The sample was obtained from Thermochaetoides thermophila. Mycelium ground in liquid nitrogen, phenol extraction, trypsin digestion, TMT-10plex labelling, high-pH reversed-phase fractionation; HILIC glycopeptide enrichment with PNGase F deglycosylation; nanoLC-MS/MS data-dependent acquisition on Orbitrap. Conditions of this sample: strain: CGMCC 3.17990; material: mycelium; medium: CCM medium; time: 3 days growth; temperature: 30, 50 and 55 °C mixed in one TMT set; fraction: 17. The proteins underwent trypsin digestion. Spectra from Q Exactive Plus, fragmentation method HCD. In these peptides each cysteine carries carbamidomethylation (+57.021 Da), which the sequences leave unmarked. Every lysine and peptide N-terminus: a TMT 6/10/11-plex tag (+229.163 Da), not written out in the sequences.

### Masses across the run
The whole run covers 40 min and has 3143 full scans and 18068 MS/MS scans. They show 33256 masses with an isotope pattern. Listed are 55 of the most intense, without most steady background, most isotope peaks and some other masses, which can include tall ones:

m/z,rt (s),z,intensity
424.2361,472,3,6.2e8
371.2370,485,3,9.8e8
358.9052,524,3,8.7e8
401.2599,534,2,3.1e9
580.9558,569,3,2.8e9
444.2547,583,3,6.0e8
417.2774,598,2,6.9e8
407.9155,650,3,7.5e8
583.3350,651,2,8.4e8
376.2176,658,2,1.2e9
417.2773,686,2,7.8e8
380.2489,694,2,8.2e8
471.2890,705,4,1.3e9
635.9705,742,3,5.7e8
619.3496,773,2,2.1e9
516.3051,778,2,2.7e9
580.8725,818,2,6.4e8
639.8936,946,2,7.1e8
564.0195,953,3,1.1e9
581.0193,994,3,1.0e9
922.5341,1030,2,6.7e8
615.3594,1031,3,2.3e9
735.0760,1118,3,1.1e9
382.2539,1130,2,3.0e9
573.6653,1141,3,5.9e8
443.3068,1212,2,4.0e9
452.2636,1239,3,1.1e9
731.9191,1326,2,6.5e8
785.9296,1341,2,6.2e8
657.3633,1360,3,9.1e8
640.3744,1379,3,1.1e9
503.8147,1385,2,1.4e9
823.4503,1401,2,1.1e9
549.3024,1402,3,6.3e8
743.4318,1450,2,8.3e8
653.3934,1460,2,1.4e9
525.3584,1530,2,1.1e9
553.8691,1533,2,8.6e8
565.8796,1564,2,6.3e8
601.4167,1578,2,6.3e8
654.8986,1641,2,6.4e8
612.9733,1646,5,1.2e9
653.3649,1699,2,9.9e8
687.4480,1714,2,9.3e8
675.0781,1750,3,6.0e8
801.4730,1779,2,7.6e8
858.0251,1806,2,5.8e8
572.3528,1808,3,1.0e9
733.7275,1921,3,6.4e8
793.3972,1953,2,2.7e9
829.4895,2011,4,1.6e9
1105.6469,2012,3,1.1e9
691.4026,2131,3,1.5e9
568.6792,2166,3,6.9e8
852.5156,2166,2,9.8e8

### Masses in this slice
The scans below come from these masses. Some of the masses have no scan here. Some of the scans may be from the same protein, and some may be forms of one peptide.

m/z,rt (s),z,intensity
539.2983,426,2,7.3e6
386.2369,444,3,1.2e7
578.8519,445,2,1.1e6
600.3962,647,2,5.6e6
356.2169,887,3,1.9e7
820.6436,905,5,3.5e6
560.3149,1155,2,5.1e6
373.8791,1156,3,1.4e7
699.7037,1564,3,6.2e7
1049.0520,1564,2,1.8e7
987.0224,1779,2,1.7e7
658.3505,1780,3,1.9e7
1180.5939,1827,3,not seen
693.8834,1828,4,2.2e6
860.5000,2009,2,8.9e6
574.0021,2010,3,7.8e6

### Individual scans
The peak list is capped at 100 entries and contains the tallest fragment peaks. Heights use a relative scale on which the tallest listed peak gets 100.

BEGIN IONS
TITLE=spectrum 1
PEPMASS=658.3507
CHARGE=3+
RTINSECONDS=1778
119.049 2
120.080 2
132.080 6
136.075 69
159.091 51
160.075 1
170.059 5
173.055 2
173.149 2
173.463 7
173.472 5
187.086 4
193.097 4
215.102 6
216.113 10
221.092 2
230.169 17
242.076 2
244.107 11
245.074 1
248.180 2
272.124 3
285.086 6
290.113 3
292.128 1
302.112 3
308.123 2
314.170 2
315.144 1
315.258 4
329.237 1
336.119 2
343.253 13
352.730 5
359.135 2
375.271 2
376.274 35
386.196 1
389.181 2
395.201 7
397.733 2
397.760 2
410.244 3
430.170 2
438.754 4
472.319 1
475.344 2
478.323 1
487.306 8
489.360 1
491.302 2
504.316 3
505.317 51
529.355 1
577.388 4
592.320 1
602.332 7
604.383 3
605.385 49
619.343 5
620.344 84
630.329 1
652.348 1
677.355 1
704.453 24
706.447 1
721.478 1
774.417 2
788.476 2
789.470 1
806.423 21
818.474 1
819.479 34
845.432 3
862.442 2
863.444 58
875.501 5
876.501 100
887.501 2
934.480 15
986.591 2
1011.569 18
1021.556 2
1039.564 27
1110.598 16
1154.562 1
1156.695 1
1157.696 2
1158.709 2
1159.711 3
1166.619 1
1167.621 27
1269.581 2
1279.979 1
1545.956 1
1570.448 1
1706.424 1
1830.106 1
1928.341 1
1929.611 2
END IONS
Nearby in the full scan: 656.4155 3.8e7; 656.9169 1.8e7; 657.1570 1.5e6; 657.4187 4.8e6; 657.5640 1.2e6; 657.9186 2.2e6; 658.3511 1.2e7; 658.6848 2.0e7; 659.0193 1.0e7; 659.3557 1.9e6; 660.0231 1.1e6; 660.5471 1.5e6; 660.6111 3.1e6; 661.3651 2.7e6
Interpretation: IYVVDGYAGWDEK
ID confidence: almost certain, 99%
Other contenders: none close
Annotation: imm. Y (136.075), imm. W (159.091), internal DG (173.055), internal GY-CO (193.097), internal VD (215.102), internal GW-CO (216.113), internal GY (221.092), cleaved tag (230.169), internal GW (244.107), internal DE (245.074), internal VDG (272.124), internal GYA (292.128), internal WD (302.112), internal VVD (314.170), internal AGW (315.144), a1 (315.258), internal DGY (336.119), b1 (343.253), internal GWD (359.135), y1 (376.274), y4-NH3++ (395.201), internal AGWD (430.170), a2 (478.323), y2-H2O (487.306), y2 (505.317), a3 (577.388), y3-H2O (602.332), b3 (605.385), y3 (620.344), precursor-H2O+++ (652.348), b4 (704.453), y4 (806.423), b5 (819.479), y5-H2O (845.432), y5 (863.444), b6 (876.501), y6 (934.480), a7 (1011.569), b7-H2O (1021.556), b7 (1039.564), b8 (1110.598), y8 (1154.562), b9 (1167.621), y9 (1269.581)

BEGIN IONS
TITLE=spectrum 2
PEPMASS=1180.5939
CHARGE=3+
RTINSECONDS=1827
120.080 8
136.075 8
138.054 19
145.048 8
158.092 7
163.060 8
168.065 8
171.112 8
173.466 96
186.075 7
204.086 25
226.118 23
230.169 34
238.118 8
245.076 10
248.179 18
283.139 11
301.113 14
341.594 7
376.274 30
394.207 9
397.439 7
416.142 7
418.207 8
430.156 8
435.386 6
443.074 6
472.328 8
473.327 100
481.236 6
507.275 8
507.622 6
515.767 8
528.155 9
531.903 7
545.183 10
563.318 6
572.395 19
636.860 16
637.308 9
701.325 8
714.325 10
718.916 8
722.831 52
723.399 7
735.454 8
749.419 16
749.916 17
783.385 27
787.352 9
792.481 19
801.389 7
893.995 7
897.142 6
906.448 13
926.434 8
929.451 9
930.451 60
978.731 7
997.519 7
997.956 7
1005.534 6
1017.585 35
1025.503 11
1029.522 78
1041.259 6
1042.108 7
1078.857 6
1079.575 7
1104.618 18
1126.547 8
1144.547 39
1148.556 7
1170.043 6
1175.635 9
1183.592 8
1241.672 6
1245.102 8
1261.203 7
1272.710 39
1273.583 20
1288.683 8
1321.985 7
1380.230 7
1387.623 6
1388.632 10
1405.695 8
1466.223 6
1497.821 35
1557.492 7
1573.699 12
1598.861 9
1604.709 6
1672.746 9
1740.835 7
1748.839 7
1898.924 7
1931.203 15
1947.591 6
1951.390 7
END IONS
Interpretation: YNFEFVDENGEVVAVTPGAPASPQGYVPK
ID confidence: highly likely, 90%
Other contenders: none close
Annotation: imm. F (120.080), imm. Y (136.075), internal VA (171.112), internal PQ (226.118), cleaved tag (230.169), internal DE (245.076), internal PQG (283.139), internal ENG (301.113), y1 (376.274), internal PGAPA (394.207), internal DENG (416.142), internal ENGE (430.156), y2 (473.327), internal PASPQ (481.236), b2 (507.275), y3 (572.395), y10++ (636.860), y4 (735.454), y13++ (749.419), y13++ isotope (749.916), b4 (783.385), y5 (792.481), b5 (930.451), y7 (1017.585), b6 (1029.522), y8 (1104.618), b7-H2O (1126.547), b7 (1144.547), y10 (1272.710), b8 (1273.583), b9 (1387.623), b9 isotope (1388.632), y13 (1497.821), b11 (1573.699), y14 (1598.861), b12 (1672.746)

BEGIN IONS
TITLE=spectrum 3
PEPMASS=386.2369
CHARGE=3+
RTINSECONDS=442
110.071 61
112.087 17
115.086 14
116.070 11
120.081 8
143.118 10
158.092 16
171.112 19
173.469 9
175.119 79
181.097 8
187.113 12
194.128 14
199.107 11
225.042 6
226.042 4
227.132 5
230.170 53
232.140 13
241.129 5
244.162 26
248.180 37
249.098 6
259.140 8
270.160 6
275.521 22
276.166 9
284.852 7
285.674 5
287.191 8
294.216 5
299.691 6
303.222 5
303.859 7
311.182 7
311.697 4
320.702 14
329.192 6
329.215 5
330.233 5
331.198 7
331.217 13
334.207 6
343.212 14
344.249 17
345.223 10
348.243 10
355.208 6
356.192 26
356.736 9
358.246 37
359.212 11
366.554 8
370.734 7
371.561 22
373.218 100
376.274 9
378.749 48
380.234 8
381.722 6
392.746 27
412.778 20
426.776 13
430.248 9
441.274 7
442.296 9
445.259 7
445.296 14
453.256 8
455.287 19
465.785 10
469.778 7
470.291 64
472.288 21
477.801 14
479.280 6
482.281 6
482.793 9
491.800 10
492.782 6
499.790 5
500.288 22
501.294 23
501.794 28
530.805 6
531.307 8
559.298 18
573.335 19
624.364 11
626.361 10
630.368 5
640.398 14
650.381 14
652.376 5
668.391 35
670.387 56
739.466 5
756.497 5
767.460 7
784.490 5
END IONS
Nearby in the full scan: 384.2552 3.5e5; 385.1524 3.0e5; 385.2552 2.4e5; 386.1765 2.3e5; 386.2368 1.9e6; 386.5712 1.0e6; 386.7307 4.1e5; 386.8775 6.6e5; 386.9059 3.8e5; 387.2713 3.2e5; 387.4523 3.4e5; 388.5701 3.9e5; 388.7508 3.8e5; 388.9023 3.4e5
Interpretation: TRPTVPTR
ID confidence: almost certain, 99%
Other contenders: none close
Annotation: imm. R-NH3 (112.087), y1-NH3 (158.092), y1 (175.119), y3++ (187.113), cleaved tag (230.170), b2++ (244.162), y2-NH3 (259.140), y2 (276.166), a1 (303.222), b1 (331.217), b4-H2O++ (334.207), b4++ (343.212), y3-H2O (355.208), y3-NH3 (356.192), y3 (373.218), precursor-H2O+++ (380.234), b5++ (392.746), b6++ (441.274), b2-NH3 (470.291), y4 (472.288), b7-H2O++ (482.793), b7++ (491.800), y5 (573.335), y6-H2O (652.376), b4-NH3 (668.391), y6 (670.387), a5 (756.497), b5-NH3 (767.460), b5 (784.490)

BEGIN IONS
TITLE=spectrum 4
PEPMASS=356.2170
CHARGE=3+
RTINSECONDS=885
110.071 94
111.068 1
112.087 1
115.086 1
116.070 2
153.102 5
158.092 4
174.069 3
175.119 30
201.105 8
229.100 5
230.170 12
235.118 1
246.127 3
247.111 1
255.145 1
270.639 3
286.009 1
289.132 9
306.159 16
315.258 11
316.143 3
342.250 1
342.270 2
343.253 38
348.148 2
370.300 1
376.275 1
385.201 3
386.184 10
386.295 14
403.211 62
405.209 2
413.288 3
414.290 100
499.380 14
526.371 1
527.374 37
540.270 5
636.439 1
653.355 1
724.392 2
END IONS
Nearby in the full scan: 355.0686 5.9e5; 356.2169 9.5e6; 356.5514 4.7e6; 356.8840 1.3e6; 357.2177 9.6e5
Interpretation: LALHPMR
ID confidence: almost certain, 99%
Other contenders: none close
Annotation: imm. H (110.071), imm. R-NH3 (112.087), y1-NH3 (158.092), y1 (175.119), internal PM-CO (201.105), internal PM (229.100), cleaved tag (230.170), internal HP (235.118), y4++ (270.639), y2-NH3 (289.132), y2 (306.159), a1 (315.258), b1 (343.253), y3-H2O (385.201), y3-NH3 (386.184), a2 (386.295), y3 (403.211), b2 (414.290), a3 (499.380), b3 (527.374), y4 (540.270), y5 (653.355), y6 (724.392)

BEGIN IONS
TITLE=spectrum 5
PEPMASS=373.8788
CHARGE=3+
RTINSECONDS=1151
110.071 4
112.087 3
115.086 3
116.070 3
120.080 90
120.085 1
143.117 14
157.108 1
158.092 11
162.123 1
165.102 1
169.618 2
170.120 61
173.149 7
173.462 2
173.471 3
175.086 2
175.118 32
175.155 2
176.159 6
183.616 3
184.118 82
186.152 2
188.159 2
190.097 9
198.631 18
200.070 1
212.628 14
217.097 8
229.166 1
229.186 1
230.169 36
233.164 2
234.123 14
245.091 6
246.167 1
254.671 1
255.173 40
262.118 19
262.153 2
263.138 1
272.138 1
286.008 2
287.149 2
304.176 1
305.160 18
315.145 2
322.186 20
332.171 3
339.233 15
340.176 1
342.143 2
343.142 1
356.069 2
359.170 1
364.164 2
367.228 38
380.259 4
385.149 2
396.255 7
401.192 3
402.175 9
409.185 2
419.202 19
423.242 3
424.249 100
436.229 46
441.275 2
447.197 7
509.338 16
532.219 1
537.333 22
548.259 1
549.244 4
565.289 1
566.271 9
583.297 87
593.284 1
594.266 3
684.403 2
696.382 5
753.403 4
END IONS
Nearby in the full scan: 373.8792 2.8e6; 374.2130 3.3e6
Interpretation: HGIFNFR
ID confidence: almost certain, 99%
Other contenders: none close
Annotation: imm. H (110.071), imm. R-NH3 (112.087), imm. F (120.080), y1-H2O (157.108), y1-NH3 (158.092), y1 (175.118), b1++ (184.118), b2++ (212.628), cleaved tag (230.169), internal FN-CO (234.123), internal FN (262.118), y2-H2O (304.176), y2-NH3 (305.160), y2 (322.186), a1 (339.233), b1 (367.228), a2 (396.255), internal FNF (409.185), y3-NH3 (419.202), b2 (424.249), y3 (436.229), a3 (509.338), b3 (537.333), y4-H2O (565.289), y4-NH3 (566.271), y4 (583.297), b4 (684.403), y5 (696.382), y6 (753.403)

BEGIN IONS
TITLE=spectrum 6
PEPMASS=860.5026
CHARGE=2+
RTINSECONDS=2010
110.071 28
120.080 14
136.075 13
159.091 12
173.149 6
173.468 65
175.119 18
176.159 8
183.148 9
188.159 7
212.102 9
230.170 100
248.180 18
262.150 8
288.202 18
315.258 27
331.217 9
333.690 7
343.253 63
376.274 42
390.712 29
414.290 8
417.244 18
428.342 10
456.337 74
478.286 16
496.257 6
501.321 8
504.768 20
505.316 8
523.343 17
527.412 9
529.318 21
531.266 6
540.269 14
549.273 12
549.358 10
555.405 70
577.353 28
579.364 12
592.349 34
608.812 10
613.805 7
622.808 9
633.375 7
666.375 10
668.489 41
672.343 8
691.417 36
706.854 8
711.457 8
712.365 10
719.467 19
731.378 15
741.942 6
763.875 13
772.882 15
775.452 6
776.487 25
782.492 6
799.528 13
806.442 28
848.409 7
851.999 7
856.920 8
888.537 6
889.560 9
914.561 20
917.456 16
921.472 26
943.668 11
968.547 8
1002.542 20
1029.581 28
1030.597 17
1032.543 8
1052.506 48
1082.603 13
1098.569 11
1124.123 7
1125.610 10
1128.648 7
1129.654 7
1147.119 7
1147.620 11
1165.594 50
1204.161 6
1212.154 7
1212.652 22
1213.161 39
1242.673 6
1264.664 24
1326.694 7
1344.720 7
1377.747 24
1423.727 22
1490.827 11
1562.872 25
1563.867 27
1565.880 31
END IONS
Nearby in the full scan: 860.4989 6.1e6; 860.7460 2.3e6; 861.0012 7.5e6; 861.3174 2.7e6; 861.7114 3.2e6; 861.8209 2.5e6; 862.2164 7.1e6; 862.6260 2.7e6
Interpretation: LLVIMDDVSEK
ID confidence: almost certain, 99%
Other contenders: none close
Annotation: cleaved tag (230.170), a1 (315.258), b1 (343.253), y1 (376.274), a2 (428.342), b2 (456.337), y2 (505.316), a3 (527.412), b3 (555.405), y3 (592.349), b4 (668.489), y4 (691.417), b5 (799.528), y5 (806.442), b6 (914.561), y6 (921.472), b7 (1029.581), y7 (1052.506), b8 (1128.648), b8 isotope (1129.654), y8 (1165.594), y9 (1264.664), b10 (1344.720), y10 (1377.747)

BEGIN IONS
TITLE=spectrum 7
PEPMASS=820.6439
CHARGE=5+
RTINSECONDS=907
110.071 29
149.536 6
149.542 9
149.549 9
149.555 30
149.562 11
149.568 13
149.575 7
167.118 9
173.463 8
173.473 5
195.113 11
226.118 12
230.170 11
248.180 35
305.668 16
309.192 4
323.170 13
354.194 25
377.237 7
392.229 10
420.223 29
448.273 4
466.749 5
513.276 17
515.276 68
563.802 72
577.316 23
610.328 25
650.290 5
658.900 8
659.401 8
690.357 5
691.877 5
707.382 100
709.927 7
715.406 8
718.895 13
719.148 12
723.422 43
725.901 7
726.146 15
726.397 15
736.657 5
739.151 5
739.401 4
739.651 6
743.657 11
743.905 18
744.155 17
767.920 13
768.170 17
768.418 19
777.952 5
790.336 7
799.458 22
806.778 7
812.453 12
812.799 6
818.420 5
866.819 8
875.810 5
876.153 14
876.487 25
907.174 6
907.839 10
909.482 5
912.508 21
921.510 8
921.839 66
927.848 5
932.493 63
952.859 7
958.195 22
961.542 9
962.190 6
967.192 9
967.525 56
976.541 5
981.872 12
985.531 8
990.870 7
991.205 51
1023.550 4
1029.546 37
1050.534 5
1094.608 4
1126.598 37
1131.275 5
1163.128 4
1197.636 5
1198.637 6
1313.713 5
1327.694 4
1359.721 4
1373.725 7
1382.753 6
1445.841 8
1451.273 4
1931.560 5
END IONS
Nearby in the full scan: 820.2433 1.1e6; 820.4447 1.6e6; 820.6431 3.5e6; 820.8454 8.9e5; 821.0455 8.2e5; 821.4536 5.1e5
Interpretation: unidentified

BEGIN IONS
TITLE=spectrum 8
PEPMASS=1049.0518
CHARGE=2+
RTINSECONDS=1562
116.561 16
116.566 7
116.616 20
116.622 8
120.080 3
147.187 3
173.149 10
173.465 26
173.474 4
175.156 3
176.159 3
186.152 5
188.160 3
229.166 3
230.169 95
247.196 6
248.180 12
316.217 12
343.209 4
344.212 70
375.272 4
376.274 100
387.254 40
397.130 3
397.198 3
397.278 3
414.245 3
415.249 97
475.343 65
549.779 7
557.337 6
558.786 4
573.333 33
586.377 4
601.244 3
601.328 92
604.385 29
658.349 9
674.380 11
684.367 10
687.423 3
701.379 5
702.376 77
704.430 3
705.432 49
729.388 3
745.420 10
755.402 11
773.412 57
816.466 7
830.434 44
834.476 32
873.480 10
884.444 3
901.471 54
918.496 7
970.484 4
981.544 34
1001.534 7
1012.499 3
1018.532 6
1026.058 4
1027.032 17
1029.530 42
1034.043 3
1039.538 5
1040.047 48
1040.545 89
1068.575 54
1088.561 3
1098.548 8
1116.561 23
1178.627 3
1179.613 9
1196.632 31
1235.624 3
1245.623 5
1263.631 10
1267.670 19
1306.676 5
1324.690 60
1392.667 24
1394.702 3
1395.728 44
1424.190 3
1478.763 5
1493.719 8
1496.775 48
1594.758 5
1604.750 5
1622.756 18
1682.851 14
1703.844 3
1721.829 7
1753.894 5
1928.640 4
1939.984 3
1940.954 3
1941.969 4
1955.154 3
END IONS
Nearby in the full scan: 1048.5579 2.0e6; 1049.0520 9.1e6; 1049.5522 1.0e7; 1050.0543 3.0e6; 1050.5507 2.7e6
Interpretation: NAWTAGAQSFETEVK
ID confidence: almost certain, 99%
Other contenders: none close
Annotation: imm. F (120.080), cleaved tag (230.169), a1 (316.217), b1 (344.212), y1 (376.274), a2 (387.254), b2 (415.249), y2 (475.343), a3 (573.333), y3-H2O (586.377), b3 (601.328), y3 (604.385), a4 (674.380), b4-H2O (684.367), y4-H2O (687.423), b4 (702.376), y4 (705.432), a5 (745.420), b5-H2O (755.402), b5 (773.412), y5-H2O (816.466), b6 (830.434), y5 (834.476), a7 (873.480), b7-NH3 (884.444), b7 (901.471), y6 (981.544), a8 (1001.534), b8-NH3 (1012.499), b8 (1029.530), precursor-H2O++ (1040.047), precursor-NH3++ (1040.545), y7 (1068.575), a9 (1088.561), b9-H2O (1098.548), b9 (1116.561), y8-H2O (1178.627), y8-NH3 (1179.613), y8 (1196.632), b10-H2O (1245.623), b10 (1263.631), y9 (1267.670), y10-H2O (1306.676), y10 (1324.690), b11 (1392.667), y11 (1395.728), y12-H2O (1478.763), b12 (1493.719), y12 (1496.775), a13 (1594.758), b13-H2O (1604.750), b13 (1622.756), y13 (1682.851), b14 (1721.829), y14 (1753.894)

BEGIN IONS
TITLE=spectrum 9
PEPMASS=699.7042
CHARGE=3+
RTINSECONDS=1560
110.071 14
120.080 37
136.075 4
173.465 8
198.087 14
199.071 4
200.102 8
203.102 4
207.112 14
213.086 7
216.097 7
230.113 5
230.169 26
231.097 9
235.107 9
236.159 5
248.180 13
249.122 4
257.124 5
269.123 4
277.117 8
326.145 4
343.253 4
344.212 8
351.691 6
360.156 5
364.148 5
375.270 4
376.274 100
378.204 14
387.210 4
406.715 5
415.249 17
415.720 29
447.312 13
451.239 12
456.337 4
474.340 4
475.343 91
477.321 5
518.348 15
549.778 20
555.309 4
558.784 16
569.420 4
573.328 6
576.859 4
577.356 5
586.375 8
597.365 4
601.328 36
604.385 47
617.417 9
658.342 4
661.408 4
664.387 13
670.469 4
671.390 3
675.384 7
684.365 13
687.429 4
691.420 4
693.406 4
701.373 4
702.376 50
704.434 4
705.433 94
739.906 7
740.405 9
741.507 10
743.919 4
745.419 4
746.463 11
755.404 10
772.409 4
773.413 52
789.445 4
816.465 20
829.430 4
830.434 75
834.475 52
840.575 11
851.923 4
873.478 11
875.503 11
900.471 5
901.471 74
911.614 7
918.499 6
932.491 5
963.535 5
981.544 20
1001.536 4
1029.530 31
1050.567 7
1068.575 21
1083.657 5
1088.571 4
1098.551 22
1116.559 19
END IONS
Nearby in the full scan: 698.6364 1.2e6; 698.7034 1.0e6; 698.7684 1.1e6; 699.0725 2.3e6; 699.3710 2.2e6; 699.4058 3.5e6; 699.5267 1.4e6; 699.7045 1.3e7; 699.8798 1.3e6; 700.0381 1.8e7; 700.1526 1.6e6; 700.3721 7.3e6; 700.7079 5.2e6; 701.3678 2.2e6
The same neutral mass as scan 8, at another charge and at about the same time. The peaks in common include that scan's b9, y1, y2, y3, y4, y5, y6 and y7.
Interpretation: NAWTAGAQSFETEVK
ID confidence: almost certain, 99%
Other contenders: none close
Annotation: imm. F (120.080), internal QS-H2O (198.087), internal AQ (200.102), internal ET-CO (203.102), internal SF-CO (207.112), internal ET-H2O (213.086), internal QS (216.097), internal TAG (230.113), cleaved tag (230.169), internal ET (231.097), internal SF (235.107), internal FE-CO (249.122), internal GAQ (257.124), internal FE (277.117), b1 (344.212), internal SFE (364.148), y1 (376.274), b2 (415.249), y2 (475.343), a3 (573.328), y3-H2O (586.375), b3 (601.328), y3 (604.385), b4-H2O (684.365), y4-H2O (687.429), b4 (702.376), y4 (705.433), a5 (745.419), b5-H2O (755.404), b5 (773.413), y5-H2O (816.465), b6 (830.434), y5 (834.475), a7 (873.478), b7 (901.471), y6-H2O (963.535), y6 (981.544), a8 (1001.536), b8 (1029.530), y7-H2O (1050.567), y7 (1068.575), a9 (1088.571), b9-H2O (1098.551), b9 (1116.559)

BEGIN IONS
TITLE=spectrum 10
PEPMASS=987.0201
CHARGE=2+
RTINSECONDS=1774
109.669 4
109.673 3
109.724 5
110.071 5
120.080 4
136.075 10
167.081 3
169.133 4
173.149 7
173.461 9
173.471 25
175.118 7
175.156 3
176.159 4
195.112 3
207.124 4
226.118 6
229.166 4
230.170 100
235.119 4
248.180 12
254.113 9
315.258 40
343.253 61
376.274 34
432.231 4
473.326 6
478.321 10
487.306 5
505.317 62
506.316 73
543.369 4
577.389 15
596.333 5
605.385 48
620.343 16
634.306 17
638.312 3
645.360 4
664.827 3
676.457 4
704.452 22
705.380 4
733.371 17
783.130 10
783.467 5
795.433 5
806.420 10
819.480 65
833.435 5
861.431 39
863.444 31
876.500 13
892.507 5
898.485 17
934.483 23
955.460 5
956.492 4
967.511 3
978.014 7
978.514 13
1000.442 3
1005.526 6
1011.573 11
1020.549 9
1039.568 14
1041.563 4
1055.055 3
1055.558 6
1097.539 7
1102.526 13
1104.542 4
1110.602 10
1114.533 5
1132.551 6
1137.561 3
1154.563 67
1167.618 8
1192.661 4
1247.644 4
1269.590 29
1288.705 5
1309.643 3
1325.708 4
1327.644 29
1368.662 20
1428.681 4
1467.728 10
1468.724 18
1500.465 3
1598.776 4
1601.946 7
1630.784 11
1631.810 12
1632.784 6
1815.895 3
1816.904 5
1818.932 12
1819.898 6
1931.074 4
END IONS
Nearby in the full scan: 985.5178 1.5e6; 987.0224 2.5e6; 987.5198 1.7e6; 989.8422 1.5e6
Same neutral mass as scan 1, in a different charge state and at about the same time. Recurring here: that scan's y1, y2, y3, y4, y5, y6, y8 and y9.
Interpretation: IYVVDGYAGWDEK
ID confidence: almost certain, 99%
Other contenders: none close
Annotation: imm. Y (136.075), cleaved tag (230.170), a1 (315.258), b1 (343.253), y1 (376.274), a2 (478.321), y2-H2O (487.306), y2 (505.317), b2 (506.316), a3 (577.389), b3 (605.385), y3 (620.343), a4 (676.457), b4 (704.452), y4 (806.420), b5 (819.480), y5 (863.444), b6 (876.500), y6 (934.483), precursor-H2O++ (978.014), precursor-NH3++ (978.514), a7 (1011.573), b7 (1039.568), y7 (1097.539), b8 (1110.602), y8 (1154.563), b9 (1167.618), y9 (1269.590), y10 (1368.662), y11 (1467.728), b11 (1468.724), y12 (1630.784)

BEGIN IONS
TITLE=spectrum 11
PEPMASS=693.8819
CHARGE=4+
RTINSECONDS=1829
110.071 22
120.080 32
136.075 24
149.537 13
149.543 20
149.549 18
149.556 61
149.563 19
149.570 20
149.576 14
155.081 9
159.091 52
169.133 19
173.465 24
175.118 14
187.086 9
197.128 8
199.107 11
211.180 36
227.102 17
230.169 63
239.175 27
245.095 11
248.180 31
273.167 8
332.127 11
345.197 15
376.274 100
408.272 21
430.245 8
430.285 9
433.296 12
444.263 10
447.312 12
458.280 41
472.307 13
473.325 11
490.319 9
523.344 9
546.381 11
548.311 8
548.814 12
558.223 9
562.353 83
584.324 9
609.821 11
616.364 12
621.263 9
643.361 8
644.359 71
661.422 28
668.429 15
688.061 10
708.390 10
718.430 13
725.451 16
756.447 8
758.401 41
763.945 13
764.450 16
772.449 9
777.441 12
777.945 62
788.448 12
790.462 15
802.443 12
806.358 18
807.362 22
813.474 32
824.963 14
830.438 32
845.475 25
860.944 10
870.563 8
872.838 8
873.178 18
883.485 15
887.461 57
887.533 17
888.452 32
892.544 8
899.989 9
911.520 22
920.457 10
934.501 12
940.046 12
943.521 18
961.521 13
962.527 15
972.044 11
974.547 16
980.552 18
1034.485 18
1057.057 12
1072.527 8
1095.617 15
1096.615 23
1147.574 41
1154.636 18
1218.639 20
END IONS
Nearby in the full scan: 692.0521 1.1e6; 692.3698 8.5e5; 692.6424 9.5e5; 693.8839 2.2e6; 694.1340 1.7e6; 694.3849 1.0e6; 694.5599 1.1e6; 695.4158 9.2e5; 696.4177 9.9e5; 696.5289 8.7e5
Interpretation: DIWWGPVNKPM(+15.99)SPEVWK
ID confidence: almost certain, 99%
Other contenders: none close
Annotation: imm. W (159.091), cleaved tag (230.169), y2-NH3++ (273.167), internal PM(+15.99)S (332.127), b1 (345.197), y1 (376.274), a2 (430.285), y5++ (444.263), b2 (458.280), internal PM(+15.99)SPE (558.223), y2 (562.353), y8++ (609.821), a3 (616.364), b3 (644.359), y3 (661.422), internal PVNK (668.429), y9-CH4SO++ (756.447), y4-H2O (772.449), b9++ (777.945), y9++ (788.448), y4 (790.462), a4 (802.443), y10-CH4SO++ (813.474), b4 (830.438), y10++ (845.475), b5 (887.461), b11++ (899.989), b12-H2O++ (934.501), y13-CH4SO++ (940.046), y13++ (972.044), y6 (974.547), y8-CH4SO (1154.636), y8 (1218.639)

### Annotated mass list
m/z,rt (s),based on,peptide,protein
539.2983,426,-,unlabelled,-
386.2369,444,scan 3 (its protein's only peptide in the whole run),TRPTVPTR,Association with the SNF1 complex (ASC) domain-containing protein (G0SGV9) (rests on one peptide)
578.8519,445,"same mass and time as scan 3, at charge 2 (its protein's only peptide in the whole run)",TRPTVPTR,Association with the SNF1 complex (ASC) domain-containing protein (G0SGV9) (rests on one peptide)
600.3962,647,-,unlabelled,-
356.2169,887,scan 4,LALHPMR,Phosphoenolpyruvate carboxykinase (ATP) (G0S935)
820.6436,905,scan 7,unlabelled,-
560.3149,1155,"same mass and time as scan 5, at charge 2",HGIFNFR,Dolichyl-diphosphooligosaccharide--protein glycosyltransferase subunit WBP1 (G0RZZ1)
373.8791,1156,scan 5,HGIFNFR,Dolichyl-diphosphooligosaccharide--protein glycosyltransferase subunit WBP1 (G0RZZ1)
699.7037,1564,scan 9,NAWTAGAQSFETEVK,Phosphoenolpyruvate carboxykinase (ATP) (G0S935)
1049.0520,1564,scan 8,NAWTAGAQSFETEVK,Phosphoenolpyruvate carboxykinase (ATP) (G0S935)
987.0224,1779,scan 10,IYVVDGYAGWDEK,Phosphoenolpyruvate carboxykinase (ATP) (G0S935)
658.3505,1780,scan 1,IYVVDGYAGWDEK,Phosphoenolpyruvate carboxykinase (ATP) (G0S935)
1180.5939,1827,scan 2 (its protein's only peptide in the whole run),YNFEFVDENGEVVAVTPGAPASPQGYVPK,Cleavage and polyadenylation specificity factor subunit 5 (G0S693) (rests on one peptide)
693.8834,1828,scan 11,DIWWGPVNKPM(+15.99)SPEVWK,Phosphoenolpyruvate carboxykinase (ATP) (G0S935)
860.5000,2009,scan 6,LLVIMDDVSEK,Dolichyl-diphosphooligosaccharide--protein glycosyltransferase subunit WBP1 (G0RZZ1)
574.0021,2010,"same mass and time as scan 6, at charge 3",LLVIMDDVSEK,Dolichyl-diphosphooligosaccharide--protein glycosyltransferase subunit WBP1 (G0RZZ1)

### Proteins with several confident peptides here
- Scans 1, 4, 8, 9, 10 and 11: 4 peptides of Phosphoenolpyruvate carboxykinase (ATP) (CTHT_0044390, G0S935, Chaetomium thermophilum). These scans cover residues 134-150, 166-178, 463-469 and 552-566 of its 594 residues.
- Scans 5 and 6: 2 peptides of Dolichyl-diphosphooligosaccharide--protein glycosyltransferase subunit WBP1 (CTHT_0008130, G0RZZ1, Chaetomium thermophilum). These scans cover residues 26-36 and 396-402 of its 476 residues.